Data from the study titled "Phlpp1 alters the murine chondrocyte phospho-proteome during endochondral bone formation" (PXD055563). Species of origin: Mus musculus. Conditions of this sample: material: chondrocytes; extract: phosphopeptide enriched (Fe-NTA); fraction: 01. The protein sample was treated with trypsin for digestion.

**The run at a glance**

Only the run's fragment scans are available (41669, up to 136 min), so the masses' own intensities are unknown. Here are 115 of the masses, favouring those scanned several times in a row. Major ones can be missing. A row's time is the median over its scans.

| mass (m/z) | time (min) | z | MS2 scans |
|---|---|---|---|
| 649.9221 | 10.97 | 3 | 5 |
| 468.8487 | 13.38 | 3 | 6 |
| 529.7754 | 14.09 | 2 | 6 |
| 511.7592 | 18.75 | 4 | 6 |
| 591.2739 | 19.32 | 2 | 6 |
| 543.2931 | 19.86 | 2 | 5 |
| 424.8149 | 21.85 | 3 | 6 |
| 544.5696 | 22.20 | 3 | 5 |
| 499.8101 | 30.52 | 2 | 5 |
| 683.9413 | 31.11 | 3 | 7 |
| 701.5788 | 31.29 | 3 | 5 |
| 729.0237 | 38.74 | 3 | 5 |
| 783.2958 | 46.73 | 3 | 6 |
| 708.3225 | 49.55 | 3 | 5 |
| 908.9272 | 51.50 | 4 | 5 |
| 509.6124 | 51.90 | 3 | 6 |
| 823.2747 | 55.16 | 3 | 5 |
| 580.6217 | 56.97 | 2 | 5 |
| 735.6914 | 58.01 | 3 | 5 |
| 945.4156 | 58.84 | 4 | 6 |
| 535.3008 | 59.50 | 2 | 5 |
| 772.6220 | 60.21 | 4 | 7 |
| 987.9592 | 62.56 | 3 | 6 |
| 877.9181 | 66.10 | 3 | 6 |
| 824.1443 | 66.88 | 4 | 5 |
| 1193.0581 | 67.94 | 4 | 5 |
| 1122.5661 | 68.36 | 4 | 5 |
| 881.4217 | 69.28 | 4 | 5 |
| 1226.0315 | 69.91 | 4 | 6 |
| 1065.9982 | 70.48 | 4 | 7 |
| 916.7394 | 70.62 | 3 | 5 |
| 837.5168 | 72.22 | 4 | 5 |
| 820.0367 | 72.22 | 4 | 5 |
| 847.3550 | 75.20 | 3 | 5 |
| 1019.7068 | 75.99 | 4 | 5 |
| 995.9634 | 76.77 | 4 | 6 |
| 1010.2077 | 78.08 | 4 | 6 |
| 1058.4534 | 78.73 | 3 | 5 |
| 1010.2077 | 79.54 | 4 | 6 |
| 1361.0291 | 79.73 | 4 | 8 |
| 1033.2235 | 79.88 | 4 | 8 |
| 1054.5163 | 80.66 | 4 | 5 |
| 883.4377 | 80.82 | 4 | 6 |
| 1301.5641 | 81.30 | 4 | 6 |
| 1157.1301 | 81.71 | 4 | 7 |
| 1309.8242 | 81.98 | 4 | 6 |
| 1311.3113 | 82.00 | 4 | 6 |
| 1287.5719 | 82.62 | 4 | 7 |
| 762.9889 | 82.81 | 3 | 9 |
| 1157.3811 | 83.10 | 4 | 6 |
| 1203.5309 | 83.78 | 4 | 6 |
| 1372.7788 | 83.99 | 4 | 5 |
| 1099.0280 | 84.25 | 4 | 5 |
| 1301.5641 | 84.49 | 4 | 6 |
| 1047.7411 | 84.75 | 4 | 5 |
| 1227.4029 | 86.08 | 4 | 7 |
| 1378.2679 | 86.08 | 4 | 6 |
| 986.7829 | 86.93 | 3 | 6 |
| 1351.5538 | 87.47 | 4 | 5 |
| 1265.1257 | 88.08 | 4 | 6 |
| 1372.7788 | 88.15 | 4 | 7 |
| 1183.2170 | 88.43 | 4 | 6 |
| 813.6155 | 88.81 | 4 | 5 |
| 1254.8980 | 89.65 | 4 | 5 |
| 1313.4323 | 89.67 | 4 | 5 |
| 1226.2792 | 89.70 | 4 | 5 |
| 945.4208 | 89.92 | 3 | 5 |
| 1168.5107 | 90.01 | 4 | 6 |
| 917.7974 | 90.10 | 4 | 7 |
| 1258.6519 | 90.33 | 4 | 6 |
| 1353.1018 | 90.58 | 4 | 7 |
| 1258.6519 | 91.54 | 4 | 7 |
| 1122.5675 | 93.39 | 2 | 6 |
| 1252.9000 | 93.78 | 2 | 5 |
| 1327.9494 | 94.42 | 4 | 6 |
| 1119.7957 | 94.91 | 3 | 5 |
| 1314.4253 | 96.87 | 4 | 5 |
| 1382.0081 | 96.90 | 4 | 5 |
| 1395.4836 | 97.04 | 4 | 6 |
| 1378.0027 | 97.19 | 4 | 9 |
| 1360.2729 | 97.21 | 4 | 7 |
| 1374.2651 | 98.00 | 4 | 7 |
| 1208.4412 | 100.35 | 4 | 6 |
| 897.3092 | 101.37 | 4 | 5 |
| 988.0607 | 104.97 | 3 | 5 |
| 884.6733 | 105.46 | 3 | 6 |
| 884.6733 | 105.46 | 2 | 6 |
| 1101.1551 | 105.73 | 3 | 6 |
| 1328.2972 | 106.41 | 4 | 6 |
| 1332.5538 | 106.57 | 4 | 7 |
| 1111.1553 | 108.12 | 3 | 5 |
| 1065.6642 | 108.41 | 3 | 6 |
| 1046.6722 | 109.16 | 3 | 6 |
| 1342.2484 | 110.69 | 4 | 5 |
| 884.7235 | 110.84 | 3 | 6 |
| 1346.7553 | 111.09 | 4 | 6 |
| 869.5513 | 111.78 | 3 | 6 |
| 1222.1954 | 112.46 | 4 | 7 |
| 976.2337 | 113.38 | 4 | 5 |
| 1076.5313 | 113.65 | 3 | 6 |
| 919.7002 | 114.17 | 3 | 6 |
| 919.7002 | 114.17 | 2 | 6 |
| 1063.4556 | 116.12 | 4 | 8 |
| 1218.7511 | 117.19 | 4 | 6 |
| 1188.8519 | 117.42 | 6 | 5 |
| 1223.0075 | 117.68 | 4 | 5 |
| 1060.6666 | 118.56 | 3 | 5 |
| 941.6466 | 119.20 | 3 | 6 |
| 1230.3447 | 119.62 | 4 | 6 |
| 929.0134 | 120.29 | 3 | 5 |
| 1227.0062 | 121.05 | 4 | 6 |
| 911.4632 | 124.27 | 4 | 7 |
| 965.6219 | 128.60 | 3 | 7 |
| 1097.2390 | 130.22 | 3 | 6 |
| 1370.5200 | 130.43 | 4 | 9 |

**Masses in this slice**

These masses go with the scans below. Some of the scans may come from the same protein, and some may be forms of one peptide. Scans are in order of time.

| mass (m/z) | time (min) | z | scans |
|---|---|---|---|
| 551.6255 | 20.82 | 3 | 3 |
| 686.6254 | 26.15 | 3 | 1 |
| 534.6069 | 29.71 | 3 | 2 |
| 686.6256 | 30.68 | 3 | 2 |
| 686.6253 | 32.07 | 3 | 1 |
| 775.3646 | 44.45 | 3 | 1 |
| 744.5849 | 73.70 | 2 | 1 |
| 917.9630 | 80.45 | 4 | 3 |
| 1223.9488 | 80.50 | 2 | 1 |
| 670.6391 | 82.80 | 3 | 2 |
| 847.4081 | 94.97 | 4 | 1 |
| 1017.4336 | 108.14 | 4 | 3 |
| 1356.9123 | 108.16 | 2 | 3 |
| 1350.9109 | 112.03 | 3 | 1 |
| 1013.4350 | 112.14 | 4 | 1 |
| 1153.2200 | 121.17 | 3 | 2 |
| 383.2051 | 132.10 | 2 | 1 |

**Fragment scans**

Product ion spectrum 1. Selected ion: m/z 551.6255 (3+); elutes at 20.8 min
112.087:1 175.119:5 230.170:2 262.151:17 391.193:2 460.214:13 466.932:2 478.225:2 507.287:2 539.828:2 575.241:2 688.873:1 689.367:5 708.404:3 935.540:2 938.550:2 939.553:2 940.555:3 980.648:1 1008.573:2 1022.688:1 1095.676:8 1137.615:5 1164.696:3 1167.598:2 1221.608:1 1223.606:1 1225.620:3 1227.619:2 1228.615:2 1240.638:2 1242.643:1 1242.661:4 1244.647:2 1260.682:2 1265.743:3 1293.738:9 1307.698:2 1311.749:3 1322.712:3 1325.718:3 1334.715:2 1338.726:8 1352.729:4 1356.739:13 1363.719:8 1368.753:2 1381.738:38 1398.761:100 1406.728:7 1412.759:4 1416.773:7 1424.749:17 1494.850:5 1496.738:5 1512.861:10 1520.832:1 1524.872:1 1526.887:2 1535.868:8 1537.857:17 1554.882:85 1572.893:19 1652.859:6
Peptide call: (+304.21)-K(+304.21)SRDS(+79.97)ESR 90%
Protein: Scaffold attachment factor B1 (Safb, D3YXK2)
Interpreted peaks:
112.087,imm R-NH3
175.119,y1
262.151,y2
391.193,y3
460.214,y4-H3PO4
539.828,b4-NH3²⁺
575.241,y5-H3PO4
980.648,b3
1095.676,b4
1164.696,b5-H3PO4
1293.738,b6-H3PO4
1652.859,precursor

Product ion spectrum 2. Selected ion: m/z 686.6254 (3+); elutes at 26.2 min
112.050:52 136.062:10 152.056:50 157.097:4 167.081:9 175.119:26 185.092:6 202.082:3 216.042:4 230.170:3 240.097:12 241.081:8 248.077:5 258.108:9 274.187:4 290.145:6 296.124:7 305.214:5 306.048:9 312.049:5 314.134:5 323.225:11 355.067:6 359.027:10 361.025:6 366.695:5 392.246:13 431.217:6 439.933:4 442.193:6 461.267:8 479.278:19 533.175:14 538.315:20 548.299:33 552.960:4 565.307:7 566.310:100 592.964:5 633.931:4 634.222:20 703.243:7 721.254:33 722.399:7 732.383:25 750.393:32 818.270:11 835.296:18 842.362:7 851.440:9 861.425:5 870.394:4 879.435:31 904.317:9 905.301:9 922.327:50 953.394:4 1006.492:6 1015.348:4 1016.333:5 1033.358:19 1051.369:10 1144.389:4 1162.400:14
Peptide call: (+304.21)-SSSPSEQESNSTY(+79.97)DR 99%
Protein: Discoidin domain-containing receptor 2 (Ddr2, Q62371)
Interpreted peaks:
157.097,int SP-CO
167.081,int SP-H2O
175.119,y1
185.092,int SP
202.082,int SN
216.042,imm Y(ph)
240.097,int EQ-H2O
258.108,int EQ
290.145,y2
296.124,int PSE-H2O
305.214,tag ion
314.134,int PSE
392.246,b1
442.193,int PSEQ
461.267,b2-H2O
479.278,b2
533.175,y3
538.315,a3
548.299,b3-H2O
566.310,b3
634.222,y4
703.243,y5-H2O
721.254,y5
722.399,a5
732.383,b5-H2O
750.393,b5
818.270,y6-NH3
835.296,y6
851.440,a6
861.425,b6-H2O
879.435,b6
904.317,y7-H2O
905.301,y7-NH3
922.327,y7
1033.358,y8-H2O
1051.369,y8
1162.400,y9-NH3

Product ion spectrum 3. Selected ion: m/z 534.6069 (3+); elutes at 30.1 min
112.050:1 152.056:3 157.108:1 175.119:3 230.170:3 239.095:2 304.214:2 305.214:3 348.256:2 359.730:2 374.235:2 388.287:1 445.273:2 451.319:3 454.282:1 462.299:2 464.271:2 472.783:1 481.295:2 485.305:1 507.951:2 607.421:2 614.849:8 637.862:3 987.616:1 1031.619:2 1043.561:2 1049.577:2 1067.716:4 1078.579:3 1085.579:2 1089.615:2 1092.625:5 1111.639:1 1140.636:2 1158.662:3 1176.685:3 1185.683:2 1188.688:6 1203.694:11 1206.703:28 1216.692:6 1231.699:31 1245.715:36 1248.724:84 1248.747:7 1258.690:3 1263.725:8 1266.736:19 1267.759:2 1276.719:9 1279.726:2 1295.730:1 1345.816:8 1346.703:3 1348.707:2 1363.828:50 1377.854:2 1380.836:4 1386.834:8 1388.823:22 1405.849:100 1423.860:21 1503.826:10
Peptide call: (+304.21)-S(+79.97)AS(+79.97)REK(+304.21)R 50%
Protein: Scaffold attachment factor B1 (Safb, D3YXK2), if the peptide is right
Interpreted peaks:
157.108,y1-H2O
175.119,y1
304.214,y2²⁺
305.214,tag ion
359.730,y3-H2O²⁺
445.273,b2-H3PO4
481.295,y5-H3PO4²⁺
607.421,y2

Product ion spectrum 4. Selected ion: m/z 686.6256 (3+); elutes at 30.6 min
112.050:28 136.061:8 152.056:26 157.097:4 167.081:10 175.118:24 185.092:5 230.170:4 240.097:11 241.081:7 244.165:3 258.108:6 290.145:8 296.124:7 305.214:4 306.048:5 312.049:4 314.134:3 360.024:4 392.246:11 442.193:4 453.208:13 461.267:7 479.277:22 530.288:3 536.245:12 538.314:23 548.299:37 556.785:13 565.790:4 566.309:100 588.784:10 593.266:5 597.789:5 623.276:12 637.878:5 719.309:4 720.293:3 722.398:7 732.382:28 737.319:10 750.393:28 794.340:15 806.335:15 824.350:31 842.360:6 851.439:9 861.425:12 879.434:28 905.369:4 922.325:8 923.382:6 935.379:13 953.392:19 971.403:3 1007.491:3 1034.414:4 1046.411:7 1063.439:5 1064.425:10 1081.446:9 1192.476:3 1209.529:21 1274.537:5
The same precursor as scan 2, but 4 min later. A modification may sit on another residue here, which would move the fragments between the two sites. The peaks in common include scan 2's b1, b2, b3, b5, b6, y1, y2 and y7.
Peptide call: (+304.21)-SSSPSEQESNST(+79.97)YDR 90%; else (+304.21)-SSSPSEQESNS(+79.97)TYDR 5%
Protein: Discoidin domain-containing receptor 2 (Ddr2, Q62371)
Interpreted peaks (top candidate):
157.097,int SP-CO
167.081,int SP-H2O
175.118,y1
185.092,int SP
240.097,int EQ-H2O
258.108,int EQ
290.145,y2
296.124,int PSE-H2O
305.214,tag ion
314.134,int PSE
392.246,b1
442.193,int PSEQ
453.208,y3
461.267,b2-H2O
479.277,b2
536.245,y4-H3PO4
538.314,a3
548.299,b3-H2O
566.309,b3
623.276,y5-H3PO4
722.398,a5
732.382,b5-H2O
737.319,y6-H3PO4
750.393,b5
824.350,y7-H3PO4
851.439,a6
861.425,b6-H2O
879.434,b6
922.325,y7
953.392,y8-H3PO4
1007.491,b7
1081.446,y9-H3PO4

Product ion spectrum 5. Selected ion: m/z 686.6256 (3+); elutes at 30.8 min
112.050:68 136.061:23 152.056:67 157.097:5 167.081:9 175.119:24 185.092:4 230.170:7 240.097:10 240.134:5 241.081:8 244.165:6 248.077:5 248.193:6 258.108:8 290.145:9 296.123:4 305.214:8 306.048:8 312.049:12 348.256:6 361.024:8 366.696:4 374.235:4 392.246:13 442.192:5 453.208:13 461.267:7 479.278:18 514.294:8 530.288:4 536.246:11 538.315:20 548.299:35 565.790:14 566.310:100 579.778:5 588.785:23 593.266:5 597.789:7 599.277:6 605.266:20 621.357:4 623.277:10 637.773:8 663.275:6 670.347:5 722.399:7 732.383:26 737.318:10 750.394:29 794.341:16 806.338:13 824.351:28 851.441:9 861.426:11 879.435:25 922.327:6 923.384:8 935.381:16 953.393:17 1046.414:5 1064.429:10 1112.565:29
The same precursor as scan 4 and at about the same time. The peaks in common include scan 4's b2, b3, b5, b6, y1, y2, y3 and y7.
Peptide call: (+304.21)-SSSPSEQESNST(+79.97)YDR 85%; else (+304.21)-SSSPSEQESNS(+79.97)TYDR 10%
Protein: Discoidin domain-containing receptor 2 (Ddr2, Q62371)
Interpreted peaks (top candidate):
157.097,int SP-CO
167.081,int SP-H2O
175.119,y1
185.092,int SP
240.097,int EQ-H2O
258.108,int EQ
290.145,y2
305.214,tag ion
392.246,b1
442.192,int PSEQ
453.208,y3
461.267,b2-H2O
479.278,b2
536.246,y4-H3PO4
538.315,a3
548.299,b3-H2O
566.310,b3
623.277,y5-H3PO4
722.399,a5
732.383,b5-H2O
737.318,y6-H3PO4
750.394,b5
824.351,y7-H3PO4
851.441,a6
861.426,b6-H2O
879.435,b6
922.327,y7
953.393,y8-H3PO4

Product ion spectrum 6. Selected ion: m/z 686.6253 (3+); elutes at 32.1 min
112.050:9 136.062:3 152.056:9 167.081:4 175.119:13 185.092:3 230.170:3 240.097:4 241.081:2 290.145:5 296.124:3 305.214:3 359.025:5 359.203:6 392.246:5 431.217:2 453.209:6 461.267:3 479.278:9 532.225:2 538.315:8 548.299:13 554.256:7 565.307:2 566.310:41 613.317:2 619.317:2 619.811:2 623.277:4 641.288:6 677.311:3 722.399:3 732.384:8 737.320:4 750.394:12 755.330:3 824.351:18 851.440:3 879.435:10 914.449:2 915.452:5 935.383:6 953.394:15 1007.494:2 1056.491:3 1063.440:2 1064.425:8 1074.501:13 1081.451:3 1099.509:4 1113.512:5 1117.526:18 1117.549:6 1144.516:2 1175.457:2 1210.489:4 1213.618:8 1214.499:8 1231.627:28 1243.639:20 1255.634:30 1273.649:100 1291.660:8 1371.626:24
Same precursor as scan 2, but 6 min later. A modification may sit on another residue here, which would move the fragments between the two sites. The peaks in common include scan 2's b1, b2, b3, b5, b6, y1 and y2.
Peptide call: (+304.21)-SSSPSEQES(+79.97)NSTYDR 98%
Protein: Discoidin domain-containing receptor 2 (Ddr2, Q62371)
Interpreted peaks:
175.119,y1
290.145,y2
305.214,tag ion
392.246,b1
453.209,y3
461.267,b2-H2O
479.278,b2
538.315,a3
548.299,b3-H2O
554.256,y4
566.310,b3
623.277,y5-H2O
641.288,y5
722.399,a5
732.384,b5-H2O
737.320,y6-H2O
750.394,b5
755.330,y6
824.351,y7-H3PO4
851.440,a6
879.435,b6
953.394,y8-H3PO4
1007.494,b7
1081.451,y9-H3PO4
1210.489,y10-H3PO4

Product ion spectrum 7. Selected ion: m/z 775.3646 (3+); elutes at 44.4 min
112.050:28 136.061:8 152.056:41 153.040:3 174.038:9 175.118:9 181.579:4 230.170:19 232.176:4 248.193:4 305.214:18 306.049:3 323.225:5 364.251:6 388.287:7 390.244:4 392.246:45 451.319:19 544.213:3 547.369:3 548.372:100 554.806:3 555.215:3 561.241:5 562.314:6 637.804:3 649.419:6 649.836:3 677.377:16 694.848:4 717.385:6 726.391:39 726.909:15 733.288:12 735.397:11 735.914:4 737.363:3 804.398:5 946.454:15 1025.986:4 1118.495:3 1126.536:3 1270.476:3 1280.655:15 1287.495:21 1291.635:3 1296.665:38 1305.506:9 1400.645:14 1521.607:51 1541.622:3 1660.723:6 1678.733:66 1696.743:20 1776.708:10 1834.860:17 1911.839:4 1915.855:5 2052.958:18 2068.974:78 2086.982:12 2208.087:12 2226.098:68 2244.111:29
Peptide call: (+304.21)-SPGGGGNDGDRGS(+79.97)YDPK(+304.21) 99%
Protein: Isoform Alpha of Nectin-2 (Nectin2, P32507-2) (or a close relative)
Interpreted peaks:
305.214,tag ion
364.251,a1
392.246,b1
451.319,y1
548.372,y2
554.806,y7-H3PO4²⁺
637.804,b11²⁺
717.385,b6
946.454,b8
1118.495,b10
1280.655,y9-H3PO4
1400.645,b13-H3PO4
1678.733,b15-H3PO4
1776.708,b15
1834.860,y16-H3PO4

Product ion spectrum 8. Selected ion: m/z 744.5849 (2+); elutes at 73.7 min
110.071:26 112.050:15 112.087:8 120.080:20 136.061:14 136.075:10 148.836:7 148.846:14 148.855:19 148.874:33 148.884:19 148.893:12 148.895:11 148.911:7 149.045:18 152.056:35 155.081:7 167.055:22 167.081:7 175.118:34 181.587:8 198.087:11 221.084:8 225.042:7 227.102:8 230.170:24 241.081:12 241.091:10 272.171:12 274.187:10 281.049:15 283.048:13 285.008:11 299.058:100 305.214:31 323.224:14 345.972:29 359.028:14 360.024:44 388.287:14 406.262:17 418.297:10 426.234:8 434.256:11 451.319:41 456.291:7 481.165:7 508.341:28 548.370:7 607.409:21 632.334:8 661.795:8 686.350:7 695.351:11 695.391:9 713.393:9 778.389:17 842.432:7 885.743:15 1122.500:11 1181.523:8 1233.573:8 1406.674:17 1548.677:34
Peptide call: unidentified

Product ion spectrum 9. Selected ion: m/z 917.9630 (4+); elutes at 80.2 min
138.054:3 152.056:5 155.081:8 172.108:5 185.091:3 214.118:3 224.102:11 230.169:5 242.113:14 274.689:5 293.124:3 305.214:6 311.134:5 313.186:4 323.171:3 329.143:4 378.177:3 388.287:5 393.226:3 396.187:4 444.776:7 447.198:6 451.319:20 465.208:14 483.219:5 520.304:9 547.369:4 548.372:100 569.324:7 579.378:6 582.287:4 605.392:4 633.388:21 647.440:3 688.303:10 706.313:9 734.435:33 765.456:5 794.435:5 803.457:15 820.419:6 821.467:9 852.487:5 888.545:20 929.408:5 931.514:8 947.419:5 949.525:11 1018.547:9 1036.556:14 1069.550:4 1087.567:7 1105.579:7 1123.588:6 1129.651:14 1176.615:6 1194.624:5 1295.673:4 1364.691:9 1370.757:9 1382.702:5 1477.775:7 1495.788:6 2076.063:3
Peptide call: (+304.21)-TNLTSQSSATSLPGS(+79.97)PGSPGSPGSPGSPGSVPK(+304.21) 35%; else (+304.21)-TNLTSQSSATSLPGSPGS(+79.97)PGSPGSPGSPGSVPK(+304.21) 35%; else (+304.21)-TNLTSQSSATSLPGSPGSPGS(+79.97)PGSPGSPGSVPK(+304.21) 25%
Protein: Serine/threonine-protein phosphatase 4 regulatory subunit 3A (Ppp4r3a, Q6P2K6)
Interpreted peaks (top candidate):
155.081,int PG
185.091,int SP
224.102,int PGS-H2O
242.113,int PGS
274.689,y2²⁺
305.214,tag ion
329.143,int SPGS
396.187,int PGSPG
444.776,y6²⁺
451.319,y1
483.219,int PGSPGS
520.304,b2
548.372,y2
605.392,a3
633.388,b3
647.440,y3
734.435,b4
803.457,b5-H2O
821.467,b5
888.545,y6
931.514,b6-H2O
949.525,b6
1018.547,b7-H2O
1036.556,b7
1105.579,b8-H2O
1123.588,b8
1129.651,y9
1176.615,b9-H2O
1194.624,b9
1295.673,b10
1364.691,b11-H2O
1370.757,y12
1382.702,b11
1477.775,b12-H2O
1495.788,b12
2076.063,y21-H3PO4

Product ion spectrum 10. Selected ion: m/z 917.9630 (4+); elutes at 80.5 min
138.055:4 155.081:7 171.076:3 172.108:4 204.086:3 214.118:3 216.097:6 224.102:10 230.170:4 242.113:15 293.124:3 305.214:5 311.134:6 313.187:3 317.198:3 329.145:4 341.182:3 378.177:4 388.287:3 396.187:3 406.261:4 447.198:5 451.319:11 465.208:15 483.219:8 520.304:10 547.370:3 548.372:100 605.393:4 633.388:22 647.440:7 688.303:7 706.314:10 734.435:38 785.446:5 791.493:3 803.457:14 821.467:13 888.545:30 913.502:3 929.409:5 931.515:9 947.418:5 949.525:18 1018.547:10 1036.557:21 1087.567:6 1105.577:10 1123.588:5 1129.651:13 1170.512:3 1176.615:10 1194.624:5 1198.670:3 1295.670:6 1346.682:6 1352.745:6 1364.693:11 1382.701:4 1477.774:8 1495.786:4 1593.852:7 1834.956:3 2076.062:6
Peptide call: (+304.21)-TNLTSQSSATSLPGSPGSPGSPGS(+79.97)PGSPGSVPK(+304.21) 85%; else (+304.21)-TNLTSQSSATSLPGSPGSPGS(+79.97)PGSPGSPGSVPK(+304.21) 5%
Protein: Serine/threonine-protein phosphatase 4 regulatory subunit 3A (Ppp4r3a, Q6P2K6)
Interpreted peaks (top candidate):
155.081,int PG
216.097,int SQ
224.102,int PGS-H2O
242.113,int PGS
305.214,tag ion
329.145,int SPGS
341.182,int PGSV
396.187,int PGSPG
406.261,b1
451.319,y1
483.219,int PGSPGS
520.304,b2
548.372,y2
605.393,a3
633.388,b3
647.440,y3
734.435,b4
791.493,y5
803.457,b5-H2O
821.467,b5
888.545,y6
931.515,b6-H2O
949.525,b6
1018.547,b7-H2O
1036.557,b7
1105.577,b8-H2O
1123.588,b8
1129.651,y9
1176.615,b9-H2O
1194.624,b9
1198.670,y10-H3PO4
1295.670,b10
1352.745,y12-H3PO4
1364.693,b11-H2O
1382.701,b11
1477.774,b12-H2O
1495.786,b12
1593.852,y15-H3PO4
1834.956,y18-H3PO4
2076.062,y21-H3PO4

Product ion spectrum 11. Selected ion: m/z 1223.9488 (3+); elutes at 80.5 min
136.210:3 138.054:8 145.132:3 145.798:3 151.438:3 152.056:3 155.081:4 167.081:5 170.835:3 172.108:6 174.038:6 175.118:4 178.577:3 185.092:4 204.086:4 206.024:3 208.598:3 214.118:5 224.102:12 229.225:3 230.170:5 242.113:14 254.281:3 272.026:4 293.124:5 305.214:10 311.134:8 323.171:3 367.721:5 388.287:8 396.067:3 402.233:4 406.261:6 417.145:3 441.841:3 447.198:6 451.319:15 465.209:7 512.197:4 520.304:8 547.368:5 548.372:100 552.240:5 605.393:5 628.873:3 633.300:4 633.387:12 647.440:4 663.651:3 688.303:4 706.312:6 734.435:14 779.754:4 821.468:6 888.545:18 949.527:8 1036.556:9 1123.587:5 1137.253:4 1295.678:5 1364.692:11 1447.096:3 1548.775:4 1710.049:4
Peptide call: (+304.21)-TNLTSQSSATSLPGSPGSPGSPGSPGS(+79.97)PGSVPK(+304.21) with an M+1 precursor 25%; else (+304.21)-TNLTSQSSATSLPGSPGSPGSPGS(+79.97)PGSPGSVPK(+304.21) with an M+1 precursor 15%; else (+304.21)-TNLTSQSSATSLPGSPGSPGS(+79.97)PGSPGSPGSVPK(+304.21) with an M+1 precursor 15%; else (+304.21)-TNLTSQSSATSLPGSPGS(+79.97)PGSPGSPGSPGSVPK(+304.21) with an M+1 precursor 15%
Protein: Serine/threonine-protein phosphatase 4 regulatory subunit 3A (Ppp4r3a, Q6P2K6), if the peptide is right
Interpreted peaks (top candidate):
155.081,int PG
167.081,int SP-H2O
185.092,int SP
224.102,int PGS-H2O
242.113,int PGS
305.214,tag ion
406.261,b1
451.319,y1
520.304,b2
548.372,y2
605.393,a3
633.387,b3
647.440,y3
734.435,b4
821.468,b5
888.545,y6
949.527,b6
1036.556,b7
1123.587,b8
1295.678,b10
1364.692,b11-H2O

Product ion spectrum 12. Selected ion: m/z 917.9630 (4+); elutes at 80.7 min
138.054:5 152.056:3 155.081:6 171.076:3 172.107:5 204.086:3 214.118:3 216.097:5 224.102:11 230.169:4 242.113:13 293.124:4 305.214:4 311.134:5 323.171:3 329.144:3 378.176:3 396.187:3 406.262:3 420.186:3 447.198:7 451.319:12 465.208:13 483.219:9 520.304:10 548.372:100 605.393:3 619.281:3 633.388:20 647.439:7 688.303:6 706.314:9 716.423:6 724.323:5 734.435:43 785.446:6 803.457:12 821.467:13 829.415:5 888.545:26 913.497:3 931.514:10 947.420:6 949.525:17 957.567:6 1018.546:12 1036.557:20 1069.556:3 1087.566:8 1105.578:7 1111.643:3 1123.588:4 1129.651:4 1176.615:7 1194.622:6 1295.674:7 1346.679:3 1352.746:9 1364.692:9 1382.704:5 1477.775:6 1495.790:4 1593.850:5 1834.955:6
Peptide call: (+304.21)-TNLTSQSSATSLPGSPGSPGSPGS(+79.97)PGSPGSVPK(+304.21) 45%; else (+304.21)-TNLTSQSSATSLPGSPGSPGSPGSPGS(+79.97)PGSVPK(+304.21) 40%; else (+304.21)-TNLTSQSSATSLPGSPGSPGS(+79.97)PGSPGSPGSVPK(+304.21) 10%
Protein: Serine/threonine-protein phosphatase 4 regulatory subunit 3A (Ppp4r3a, Q6P2K6)
Interpreted peaks (top candidate):
155.081,int PG
216.097,int SQ
224.102,int PGS-H2O
242.113,int PGS
305.214,tag ion
329.144,int SPGS
396.187,int PGSPG
406.262,b1
451.319,y1
483.219,int PGSPGS
520.304,b2
548.372,y2
605.393,a3
633.388,b3
647.439,y3
716.423,b4-H2O
734.435,b4
803.457,b5-H2O
821.467,b5
888.545,y6
931.514,b6-H2O
949.525,b6
957.567,y7-H2O
1018.546,b7-H2O
1036.557,b7
1105.578,b8-H2O
1111.643,y9-H2O
1123.588,b8
1129.651,y9
1176.615,b9-H2O
1194.622,b9
1295.674,b10
1352.746,y12-H3PO4
1364.692,b11-H2O
1382.704,b11
1477.775,b12-H2O
1495.790,b12
1593.850,y15-H3PO4
1834.955,y18-H3PO4

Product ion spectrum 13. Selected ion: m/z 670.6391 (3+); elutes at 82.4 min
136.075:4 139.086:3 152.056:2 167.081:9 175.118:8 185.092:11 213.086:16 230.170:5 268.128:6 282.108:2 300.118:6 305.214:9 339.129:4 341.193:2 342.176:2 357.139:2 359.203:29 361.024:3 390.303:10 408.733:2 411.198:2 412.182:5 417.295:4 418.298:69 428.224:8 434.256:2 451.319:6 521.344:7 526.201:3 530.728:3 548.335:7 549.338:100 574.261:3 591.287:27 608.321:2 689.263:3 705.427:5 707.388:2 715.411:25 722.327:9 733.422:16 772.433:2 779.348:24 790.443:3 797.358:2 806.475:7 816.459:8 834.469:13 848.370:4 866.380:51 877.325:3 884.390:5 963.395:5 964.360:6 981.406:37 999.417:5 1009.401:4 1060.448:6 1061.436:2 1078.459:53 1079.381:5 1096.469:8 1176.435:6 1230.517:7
Peptide call: (+304.21)-LMPSTPDSGMYS(+79.97)PSR 99%
Protein: AT-rich interactive domain-containing protein 1A (Arid1a, A2BH40)
Interpreted peaks:
136.075,imm Y
167.081,int PS-H2O
175.118,y1
185.092,int PS
213.086,int PD
282.108,int PDS-H2O
300.118,int PDS
305.214,tag ion
341.193,y3-H2O
342.176,y3-NH3
357.139,int PDSG
359.203,y3
390.303,a1
418.298,b1
428.224,y4-H3PO4
521.344,a2
526.201,y4
549.338,b2
591.287,y5-H3PO4
689.263,y5
705.427,a4
715.411,b4-H2O
722.327,y6-H3PO4
733.422,b4
779.348,y7-H3PO4
806.475,a5
816.459,b5-H2O
834.469,b5
866.380,y8-H3PO4
877.325,y7
964.360,y8
981.406,y9-H3PO4
1078.459,y10-H3PO4
1079.381,y9
1176.435,y10

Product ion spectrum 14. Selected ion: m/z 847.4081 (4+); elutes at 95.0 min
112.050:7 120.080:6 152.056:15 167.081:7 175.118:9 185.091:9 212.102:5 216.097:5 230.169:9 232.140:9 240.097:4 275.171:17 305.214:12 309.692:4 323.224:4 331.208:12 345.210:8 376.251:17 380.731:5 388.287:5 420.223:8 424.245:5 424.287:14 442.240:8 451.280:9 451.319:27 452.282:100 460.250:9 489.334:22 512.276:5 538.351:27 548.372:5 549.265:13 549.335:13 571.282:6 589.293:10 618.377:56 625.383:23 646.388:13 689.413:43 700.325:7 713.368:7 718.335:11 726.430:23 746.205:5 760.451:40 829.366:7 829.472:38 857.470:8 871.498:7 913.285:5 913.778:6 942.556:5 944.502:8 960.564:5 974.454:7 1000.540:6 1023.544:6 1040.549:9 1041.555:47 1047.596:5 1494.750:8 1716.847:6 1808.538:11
Peptide call: (+304.21)-FPPPQELS(+79.97)QDSFGSQASSAPSMTSSK(+304.21) 85%; else (+304.21)-FPPPQELSQDS(+79.97)FGSQASSAPSMTSSK(+304.21) 5%
Protein: AT-rich interactive domain-containing protein 1A (Arid1a, A2BH40)
Interpreted peaks (top candidate):
120.080,imm F
305.214,tag ion
420.223,int PPPQ
424.287,a1
451.319,y1
452.282,b1
512.276,y7-H2O²⁺
538.351,y2
549.265,int PPPQE
549.335,b2
625.383,y3
646.388,b3
726.430,y4
857.470,y5
871.498,b5
944.502,y6
1000.540,b6
1023.544,y7-H2O
1041.555,y7
1716.847,b13-H3PO4

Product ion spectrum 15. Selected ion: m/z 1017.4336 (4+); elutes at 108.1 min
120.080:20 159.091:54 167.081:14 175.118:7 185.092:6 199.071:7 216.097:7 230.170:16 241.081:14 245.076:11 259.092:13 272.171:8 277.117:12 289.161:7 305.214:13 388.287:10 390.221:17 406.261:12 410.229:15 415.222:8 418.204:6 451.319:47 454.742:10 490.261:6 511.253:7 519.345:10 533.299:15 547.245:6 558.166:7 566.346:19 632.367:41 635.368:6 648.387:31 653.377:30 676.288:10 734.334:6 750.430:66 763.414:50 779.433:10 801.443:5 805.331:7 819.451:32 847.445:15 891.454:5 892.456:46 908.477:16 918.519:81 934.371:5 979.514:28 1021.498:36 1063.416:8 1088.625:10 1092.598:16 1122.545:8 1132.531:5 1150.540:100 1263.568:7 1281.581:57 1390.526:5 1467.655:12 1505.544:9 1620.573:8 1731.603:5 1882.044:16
Peptide call: (+304.21)-TLEDEEEMWFNTDEDDM(+15.99)EDGEAVVS(+79.97)PSDK(+304.21) 99%
Protein: Serine/threonine-protein phosphatase 4 regulatory subunit 3A (Ppp4r3a, Q6P2K6)
Interpreted peaks:
120.080,imm F
159.091,imm W
167.081,int PS-H2O
185.092,int PS
216.097,int NT
241.081,int EE-H2O
245.076,int ED
259.092,int EE
305.214,tag ion
406.261,b1
410.229,y5-H3PO4²⁺
451.319,y1
519.345,b2
566.346,y2
635.368,y3-H2O
648.387,b3
653.377,y3
750.430,y4
763.414,b4
819.451,y5-H3PO4
892.456,b5
918.519,y6-H3PO4
1021.498,b6
1088.625,y8-H3PO4
1122.545,a7
1132.531,b7-H2O
1150.540,b7
1263.568,b8-H2O
1281.581,b8
1467.655,b9

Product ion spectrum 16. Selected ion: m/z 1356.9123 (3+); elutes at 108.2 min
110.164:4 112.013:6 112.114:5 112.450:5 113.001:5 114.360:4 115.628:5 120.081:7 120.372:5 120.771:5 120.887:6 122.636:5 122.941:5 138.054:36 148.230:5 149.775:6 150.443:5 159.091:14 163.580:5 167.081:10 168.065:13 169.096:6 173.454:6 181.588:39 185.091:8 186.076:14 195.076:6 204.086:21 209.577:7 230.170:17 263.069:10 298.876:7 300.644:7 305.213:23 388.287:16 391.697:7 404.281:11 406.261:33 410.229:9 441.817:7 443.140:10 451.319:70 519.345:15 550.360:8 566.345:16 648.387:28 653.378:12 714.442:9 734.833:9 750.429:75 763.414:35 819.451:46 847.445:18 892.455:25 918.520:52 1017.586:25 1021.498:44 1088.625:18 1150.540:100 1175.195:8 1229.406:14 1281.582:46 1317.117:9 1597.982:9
Peptide call: (+304.21)-TLEDEEEMWFNTDEDDM(+15.99)EDGEAVVS(+79.97)PSDK(+304.21) with an M+2 precursor 99%
Protein: Serine/threonine-protein phosphatase 4 regulatory subunit 3A (Ppp4r3a, Q6P2K6)
Interpreted peaks:
120.081,imm F
159.091,imm W
167.081,int PS-H2O
185.091,int PS
263.069,int DM(+15.99)
305.213,tag ion
406.261,b1
410.229,y5-H3PO4²⁺
451.319,y1
519.345,b2
566.345,y2
648.387,b3
653.378,y3
750.429,y4
763.414,b4
819.451,y5-H3PO4
892.455,b5
918.520,y6-H3PO4
1017.586,y7-H3PO4
1021.498,b6
1088.625,y8-H3PO4
1150.540,b7
1281.582,b8

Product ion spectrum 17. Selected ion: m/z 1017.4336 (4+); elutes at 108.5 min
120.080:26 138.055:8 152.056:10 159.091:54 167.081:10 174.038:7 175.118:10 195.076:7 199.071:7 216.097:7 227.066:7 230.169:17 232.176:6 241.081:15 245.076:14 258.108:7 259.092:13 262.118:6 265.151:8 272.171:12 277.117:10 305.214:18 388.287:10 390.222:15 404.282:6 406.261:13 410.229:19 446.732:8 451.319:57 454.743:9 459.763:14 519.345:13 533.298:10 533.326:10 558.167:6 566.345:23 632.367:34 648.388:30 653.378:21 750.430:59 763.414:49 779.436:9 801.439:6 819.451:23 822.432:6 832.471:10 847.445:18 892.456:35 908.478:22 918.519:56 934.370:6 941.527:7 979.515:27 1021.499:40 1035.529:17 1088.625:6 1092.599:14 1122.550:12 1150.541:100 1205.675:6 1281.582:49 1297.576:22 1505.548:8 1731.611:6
The same precursor as scan 15 and at about the same time. The peaks in common include scan 15's b5, b6, b7, b8, y1, y2, y3 and y4.
Peptide call: (+304.21)-TLEDEEEMWFNTDEDDM(+15.99)EDGEAVVS(+79.97)PSDK(+304.21) 99%
Protein: Serine/threonine-protein phosphatase 4 regulatory subunit 3A (Ppp4r3a, Q6P2K6)
Interpreted peaks:
120.080,imm F
159.091,imm W
216.097,int NT
227.066,int ED-H2O
241.081,int EE-H2O
245.076,int ED
258.108,int GEA
259.092,int EE
262.118,int FN
305.214,tag ion
406.261,b1
410.229,y5-H3PO4²⁺
451.319,y1
459.763,y6-H3PO4²⁺
519.345,b2
566.345,y2
648.388,b3
653.378,y3
750.430,y4
763.414,b4
819.451,y5-H3PO4
892.456,b5
918.519,y6-H3PO4
1021.499,b6
1088.625,y8-H3PO4
1122.550,a7
1150.541,b7
1281.582,b8

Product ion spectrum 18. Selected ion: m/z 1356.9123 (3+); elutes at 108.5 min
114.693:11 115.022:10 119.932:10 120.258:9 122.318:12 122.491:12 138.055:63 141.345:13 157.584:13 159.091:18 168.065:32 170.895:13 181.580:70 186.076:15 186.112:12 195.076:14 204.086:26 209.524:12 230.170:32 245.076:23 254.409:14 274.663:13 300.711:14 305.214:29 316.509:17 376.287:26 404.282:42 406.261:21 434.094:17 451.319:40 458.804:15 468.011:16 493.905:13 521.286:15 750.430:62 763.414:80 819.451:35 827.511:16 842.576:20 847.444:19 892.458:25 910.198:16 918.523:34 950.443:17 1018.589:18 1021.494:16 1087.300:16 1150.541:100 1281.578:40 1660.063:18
Peptide call: (+304.21)-TLEDEEEMWFNTDEDDM(+15.99)EDGEAVVS(+79.97)PSDK(+304.21) with an M+2 precursor 90%
Protein: Serine/threonine-protein phosphatase 4 regulatory subunit 3A (Ppp4r3a, Q6P2K6)
Interpreted peaks:
159.091,imm W
305.214,tag ion
406.261,b1
451.319,y1
750.430,y4
763.414,b4
819.451,y5-H3PO4
892.458,b5
918.523,y6-H3PO4
1021.494,b6
1150.541,b7
1281.578,b8

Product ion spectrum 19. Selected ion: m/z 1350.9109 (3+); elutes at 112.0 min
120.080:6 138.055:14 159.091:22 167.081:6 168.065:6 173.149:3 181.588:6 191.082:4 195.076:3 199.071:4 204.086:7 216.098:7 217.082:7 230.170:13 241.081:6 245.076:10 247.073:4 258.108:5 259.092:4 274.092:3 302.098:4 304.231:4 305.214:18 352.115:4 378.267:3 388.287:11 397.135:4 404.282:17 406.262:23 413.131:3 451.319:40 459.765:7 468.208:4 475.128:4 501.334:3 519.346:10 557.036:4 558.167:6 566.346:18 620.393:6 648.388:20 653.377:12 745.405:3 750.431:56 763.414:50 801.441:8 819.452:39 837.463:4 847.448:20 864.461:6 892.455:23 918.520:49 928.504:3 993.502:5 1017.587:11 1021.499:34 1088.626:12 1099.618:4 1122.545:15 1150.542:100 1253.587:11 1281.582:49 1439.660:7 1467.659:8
Relative to scan 15, the neutral mass is about 15.99 Da lighter. Shared peaks include that scan's b6, b7, b8, b9, y1, y2, y3 and y4.
Peptide call: (+304.21)-TLEDEEEMWFNTDEDDMEDGEAVVS(+79.97)PSDK(+304.21) 99%
Protein: Serine/threonine-protein phosphatase 4 regulatory subunit 3A (Ppp4r3a, Q6P2K6)
Interpreted peaks:
120.080,imm F
159.091,imm W
199.071,int TD-H2O
216.098,int NT
217.082,int TD
241.081,int EE-H2O
245.076,int ED
247.073,int DM
258.108,int GEA
259.092,int EE
302.098,int EDG
305.214,tag ion
378.267,a1
406.262,b1
451.319,y1
459.765,y6-H3PO4²⁺
475.128,int DEDD
501.334,b2-H2O
519.346,b2
566.346,y2
620.393,a3
648.388,b3
653.377,y3
745.405,b4-H2O
750.431,y4
763.414,b4
819.452,y5-H3PO4
864.461,a5
892.455,b5
918.520,y6-H3PO4
993.502,a6
1017.587,y7-H3PO4
1021.499,b6
1088.626,y8-H3PO4
1122.545,a7
1150.542,b7
1253.587,a8
1281.582,b8
1439.660,a9
1467.659,b9

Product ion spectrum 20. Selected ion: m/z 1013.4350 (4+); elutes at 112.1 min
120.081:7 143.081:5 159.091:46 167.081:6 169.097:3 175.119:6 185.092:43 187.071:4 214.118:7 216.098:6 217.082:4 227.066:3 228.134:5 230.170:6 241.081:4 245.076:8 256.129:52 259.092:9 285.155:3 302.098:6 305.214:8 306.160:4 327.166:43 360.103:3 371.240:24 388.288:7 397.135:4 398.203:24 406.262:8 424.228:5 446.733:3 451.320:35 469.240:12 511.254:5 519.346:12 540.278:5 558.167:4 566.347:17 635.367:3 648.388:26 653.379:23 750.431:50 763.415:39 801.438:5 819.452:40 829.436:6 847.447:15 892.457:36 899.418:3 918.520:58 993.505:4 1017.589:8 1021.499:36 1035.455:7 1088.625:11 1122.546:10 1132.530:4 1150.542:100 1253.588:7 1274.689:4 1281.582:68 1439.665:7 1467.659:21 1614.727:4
Same neutral mass as scan 19, at another charge and at about the same time. Shared peaks include that scan's b6, b7, b8, b9, y1, y2, y3 and y4.
Peptide call: (+304.21)-TLEDEEEMWFNTDEDDMEDGEAVVS(+79.97)PSDK(+304.21) 99%
Protein: Serine/threonine-protein phosphatase 4 regulatory subunit 3A (Ppp4r3a, Q6P2K6)
Interpreted peaks:
120.081,imm F
159.091,imm W
167.081,int PS-H2O
185.092,int PS
187.071,int GE
216.098,int NT
217.082,int TD
227.066,int ED-H2O
241.081,int EE-H2O
245.076,int ED
259.092,int EE
302.098,int EDG
305.214,tag ion
360.103,int DED
406.262,b1
451.320,y1
519.346,b2
566.347,y2
635.367,y3-H2O
648.388,b3
653.379,y3
750.431,y4
763.415,b4
819.452,y5-H3PO4
892.457,b5
899.418,y5-H2O
918.520,y6-H3PO4
993.505,a6
1017.589,y7-H3PO4
1021.499,b6
1088.625,y8-H3PO4
1122.546,a7
1132.530,b7-H2O
1150.542,b7
1253.588,a8
1274.689,y10-H3PO4
1281.582,b8
1439.665,a9
1467.659,b9
1614.727,b10

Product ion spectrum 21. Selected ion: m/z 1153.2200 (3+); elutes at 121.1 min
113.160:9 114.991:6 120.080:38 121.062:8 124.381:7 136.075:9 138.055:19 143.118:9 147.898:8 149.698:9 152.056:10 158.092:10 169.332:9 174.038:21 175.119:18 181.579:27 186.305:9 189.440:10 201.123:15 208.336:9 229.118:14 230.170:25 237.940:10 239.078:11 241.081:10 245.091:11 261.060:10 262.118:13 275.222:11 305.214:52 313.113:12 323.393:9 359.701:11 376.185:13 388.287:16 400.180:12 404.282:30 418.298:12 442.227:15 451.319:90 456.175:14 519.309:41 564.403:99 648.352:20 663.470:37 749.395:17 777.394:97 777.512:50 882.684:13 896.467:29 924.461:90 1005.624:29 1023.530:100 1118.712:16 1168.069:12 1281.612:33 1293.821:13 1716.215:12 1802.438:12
Peptide call: (+304.21)-VDEEFVEEET(+79.97)DNEENFIDLNVLK(+304.21) 99%
Protein: Intraflagellar transport protein 57 homolog (Ift57, Q8BXG3)
Interpreted peaks:
120.080,imm F
201.123,int VE-CO
229.118,int VE
262.118,int NF
305.214,tag ion
376.185,int EFV
404.282,b1
442.227,int DLNV
451.319,y1
519.309,b2
564.403,y2
648.352,b3
663.470,y3
749.395,a4
777.394,b4
777.512,y4
896.467,a5
924.461,b5
1005.624,y6
1023.530,b6
1118.712,y7
1281.612,b8

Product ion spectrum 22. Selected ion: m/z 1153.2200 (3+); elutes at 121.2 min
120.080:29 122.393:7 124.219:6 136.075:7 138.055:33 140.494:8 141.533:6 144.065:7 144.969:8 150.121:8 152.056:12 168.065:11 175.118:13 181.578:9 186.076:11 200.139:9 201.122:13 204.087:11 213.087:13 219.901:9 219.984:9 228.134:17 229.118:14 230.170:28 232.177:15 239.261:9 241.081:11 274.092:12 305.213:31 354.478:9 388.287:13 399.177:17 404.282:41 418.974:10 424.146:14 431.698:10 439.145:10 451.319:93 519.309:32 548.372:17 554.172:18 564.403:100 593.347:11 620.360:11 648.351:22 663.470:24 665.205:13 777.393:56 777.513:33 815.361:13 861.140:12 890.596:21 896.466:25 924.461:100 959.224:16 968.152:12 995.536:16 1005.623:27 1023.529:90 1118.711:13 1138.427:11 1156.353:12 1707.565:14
Same precursor as scan 21 and at about the same time. Recurring here: scan 21's b5, b6, y1, y2, y3, y4, y6 and y7.
Peptide call: (+304.21)-VDEEFVEEET(+79.97)DNEENFIDLNVLK(+304.21) 99%
Protein: Intraflagellar transport protein 57 homolog (Ift57, Q8BXG3)
Interpreted peaks:
120.080,imm F
200.139,int LN-CO
201.122,int VE-CO
228.134,int LN
229.118,int VE
305.213,tag ion
404.282,b1
451.319,y1
519.309,b2
564.403,y2
620.360,a3
648.351,b3
663.470,y3
777.393,b4
777.513,y4
890.596,y5
896.466,a5
924.461,b5
995.536,a6
1005.623,y6
1023.529,b6
1118.711,y7

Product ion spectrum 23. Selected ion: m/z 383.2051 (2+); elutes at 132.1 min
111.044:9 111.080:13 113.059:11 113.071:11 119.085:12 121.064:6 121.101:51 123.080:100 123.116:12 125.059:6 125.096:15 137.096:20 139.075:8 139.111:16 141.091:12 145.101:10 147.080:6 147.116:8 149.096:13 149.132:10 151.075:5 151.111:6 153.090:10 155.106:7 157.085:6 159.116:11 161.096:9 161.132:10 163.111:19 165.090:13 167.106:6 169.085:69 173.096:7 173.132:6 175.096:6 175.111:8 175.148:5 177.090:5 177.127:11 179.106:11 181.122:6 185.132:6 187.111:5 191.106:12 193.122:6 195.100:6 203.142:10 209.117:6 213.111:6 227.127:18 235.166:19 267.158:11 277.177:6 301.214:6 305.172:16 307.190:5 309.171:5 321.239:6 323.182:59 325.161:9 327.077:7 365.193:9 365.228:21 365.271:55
Peptide call: not identified

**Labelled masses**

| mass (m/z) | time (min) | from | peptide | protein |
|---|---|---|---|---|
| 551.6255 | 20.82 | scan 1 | (+304.21)-K(+304.21)SRDS(+79.97)ESR | Safb |
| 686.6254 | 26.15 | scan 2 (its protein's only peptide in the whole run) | (+304.21)-SSSPSEQESNSTY(+79.97)DR | Ddr2 (rests on one peptide) |
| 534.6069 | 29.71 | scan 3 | (+304.21)-S(+79.97)AS(+79.97)REK(+304.21)R (only a guess) | Safb, if the peptide is right |
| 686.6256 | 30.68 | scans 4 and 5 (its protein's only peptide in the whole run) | (+304.21)-SSSPSEQESNST(+79.97)YDR (site uncertain) | Ddr2 (rests on one peptide) |
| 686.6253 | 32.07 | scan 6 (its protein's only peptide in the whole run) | (+304.21)-SSSPSEQES(+79.97)NSTYDR | Ddr2 (rests on one peptide) |
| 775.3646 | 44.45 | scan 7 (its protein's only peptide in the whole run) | (+304.21)-SPGGGGNDGDRGS(+79.97)YDPK(+304.21) | Nectin2 (or a close relative) (rests on one peptide) |
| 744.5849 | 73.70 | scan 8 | not assigned | - |
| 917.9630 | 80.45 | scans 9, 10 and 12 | (+304.21)-TNLTSQSSATSLPGSPGSPGSPGS(+79.97)PGSPGSVPK(+304.21) (site uncertain) | Ppp4r3a |
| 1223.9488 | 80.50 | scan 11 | (+304.21)-TNLTSQSSATSLPGSPGSPGSPGSPGS(+79.97)PGSVPK(+304.21) with an M+1 precursor (only a guess) | Ppp4r3a, if the peptide is right |
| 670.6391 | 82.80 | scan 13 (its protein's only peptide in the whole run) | (+304.21)-LMPSTPDSGMYS(+79.97)PSR | Arid1a (rests on one peptide) |
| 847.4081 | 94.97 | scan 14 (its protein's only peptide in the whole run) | (+304.21)-FPPPQELS(+79.97)QDSFGSQASSAPSMTSSK(+304.21) (site uncertain) | Arid1a (rests on one peptide) |
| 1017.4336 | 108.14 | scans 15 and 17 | (+304.21)-TLEDEEEMWFNTDEDDM(+15.99)EDGEAVVS(+79.97)PSDK(+304.21) | Ppp4r3a |
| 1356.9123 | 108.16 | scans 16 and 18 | (+304.21)-TLEDEEEMWFNTDEDDM(+15.99)EDGEAVVS(+79.97)PSDK(+304.21) with an M+2 precursor | Ppp4r3a |
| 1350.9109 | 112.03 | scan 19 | (+304.21)-TLEDEEEMWFNTDEDDMEDGEAVVS(+79.97)PSDK(+304.21) | Ppp4r3a |
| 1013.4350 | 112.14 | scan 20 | (+304.21)-TLEDEEEMWFNTDEDDMEDGEAVVS(+79.97)PSDK(+304.21) | Ppp4r3a |
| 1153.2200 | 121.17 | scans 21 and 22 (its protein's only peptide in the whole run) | (+304.21)-VDEEFVEEET(+79.97)DNEENFIDLNVLK(+304.21) | Ift57 (rests on one peptide) |
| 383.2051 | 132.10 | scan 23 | not assigned | - |

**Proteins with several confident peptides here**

- Scans 9, 10, 12, 15, 16, 17, 18, 19 and 20: 2 peptides of Serine/threonine-protein phosphatase 4 regulatory subunit 3A (Ppp4r3a, Q6P2K6). These scans cover residues 661-689 and 741-773 of its 820 residues. Scan 11 may belong here too.
- Scans 13 and 14: 2 peptides of AT-rich interactive domain-containing protein 1A (Arid1a, A2BH40). These scans cover residues 598-623 and 1310-1324 of its 2283 residues.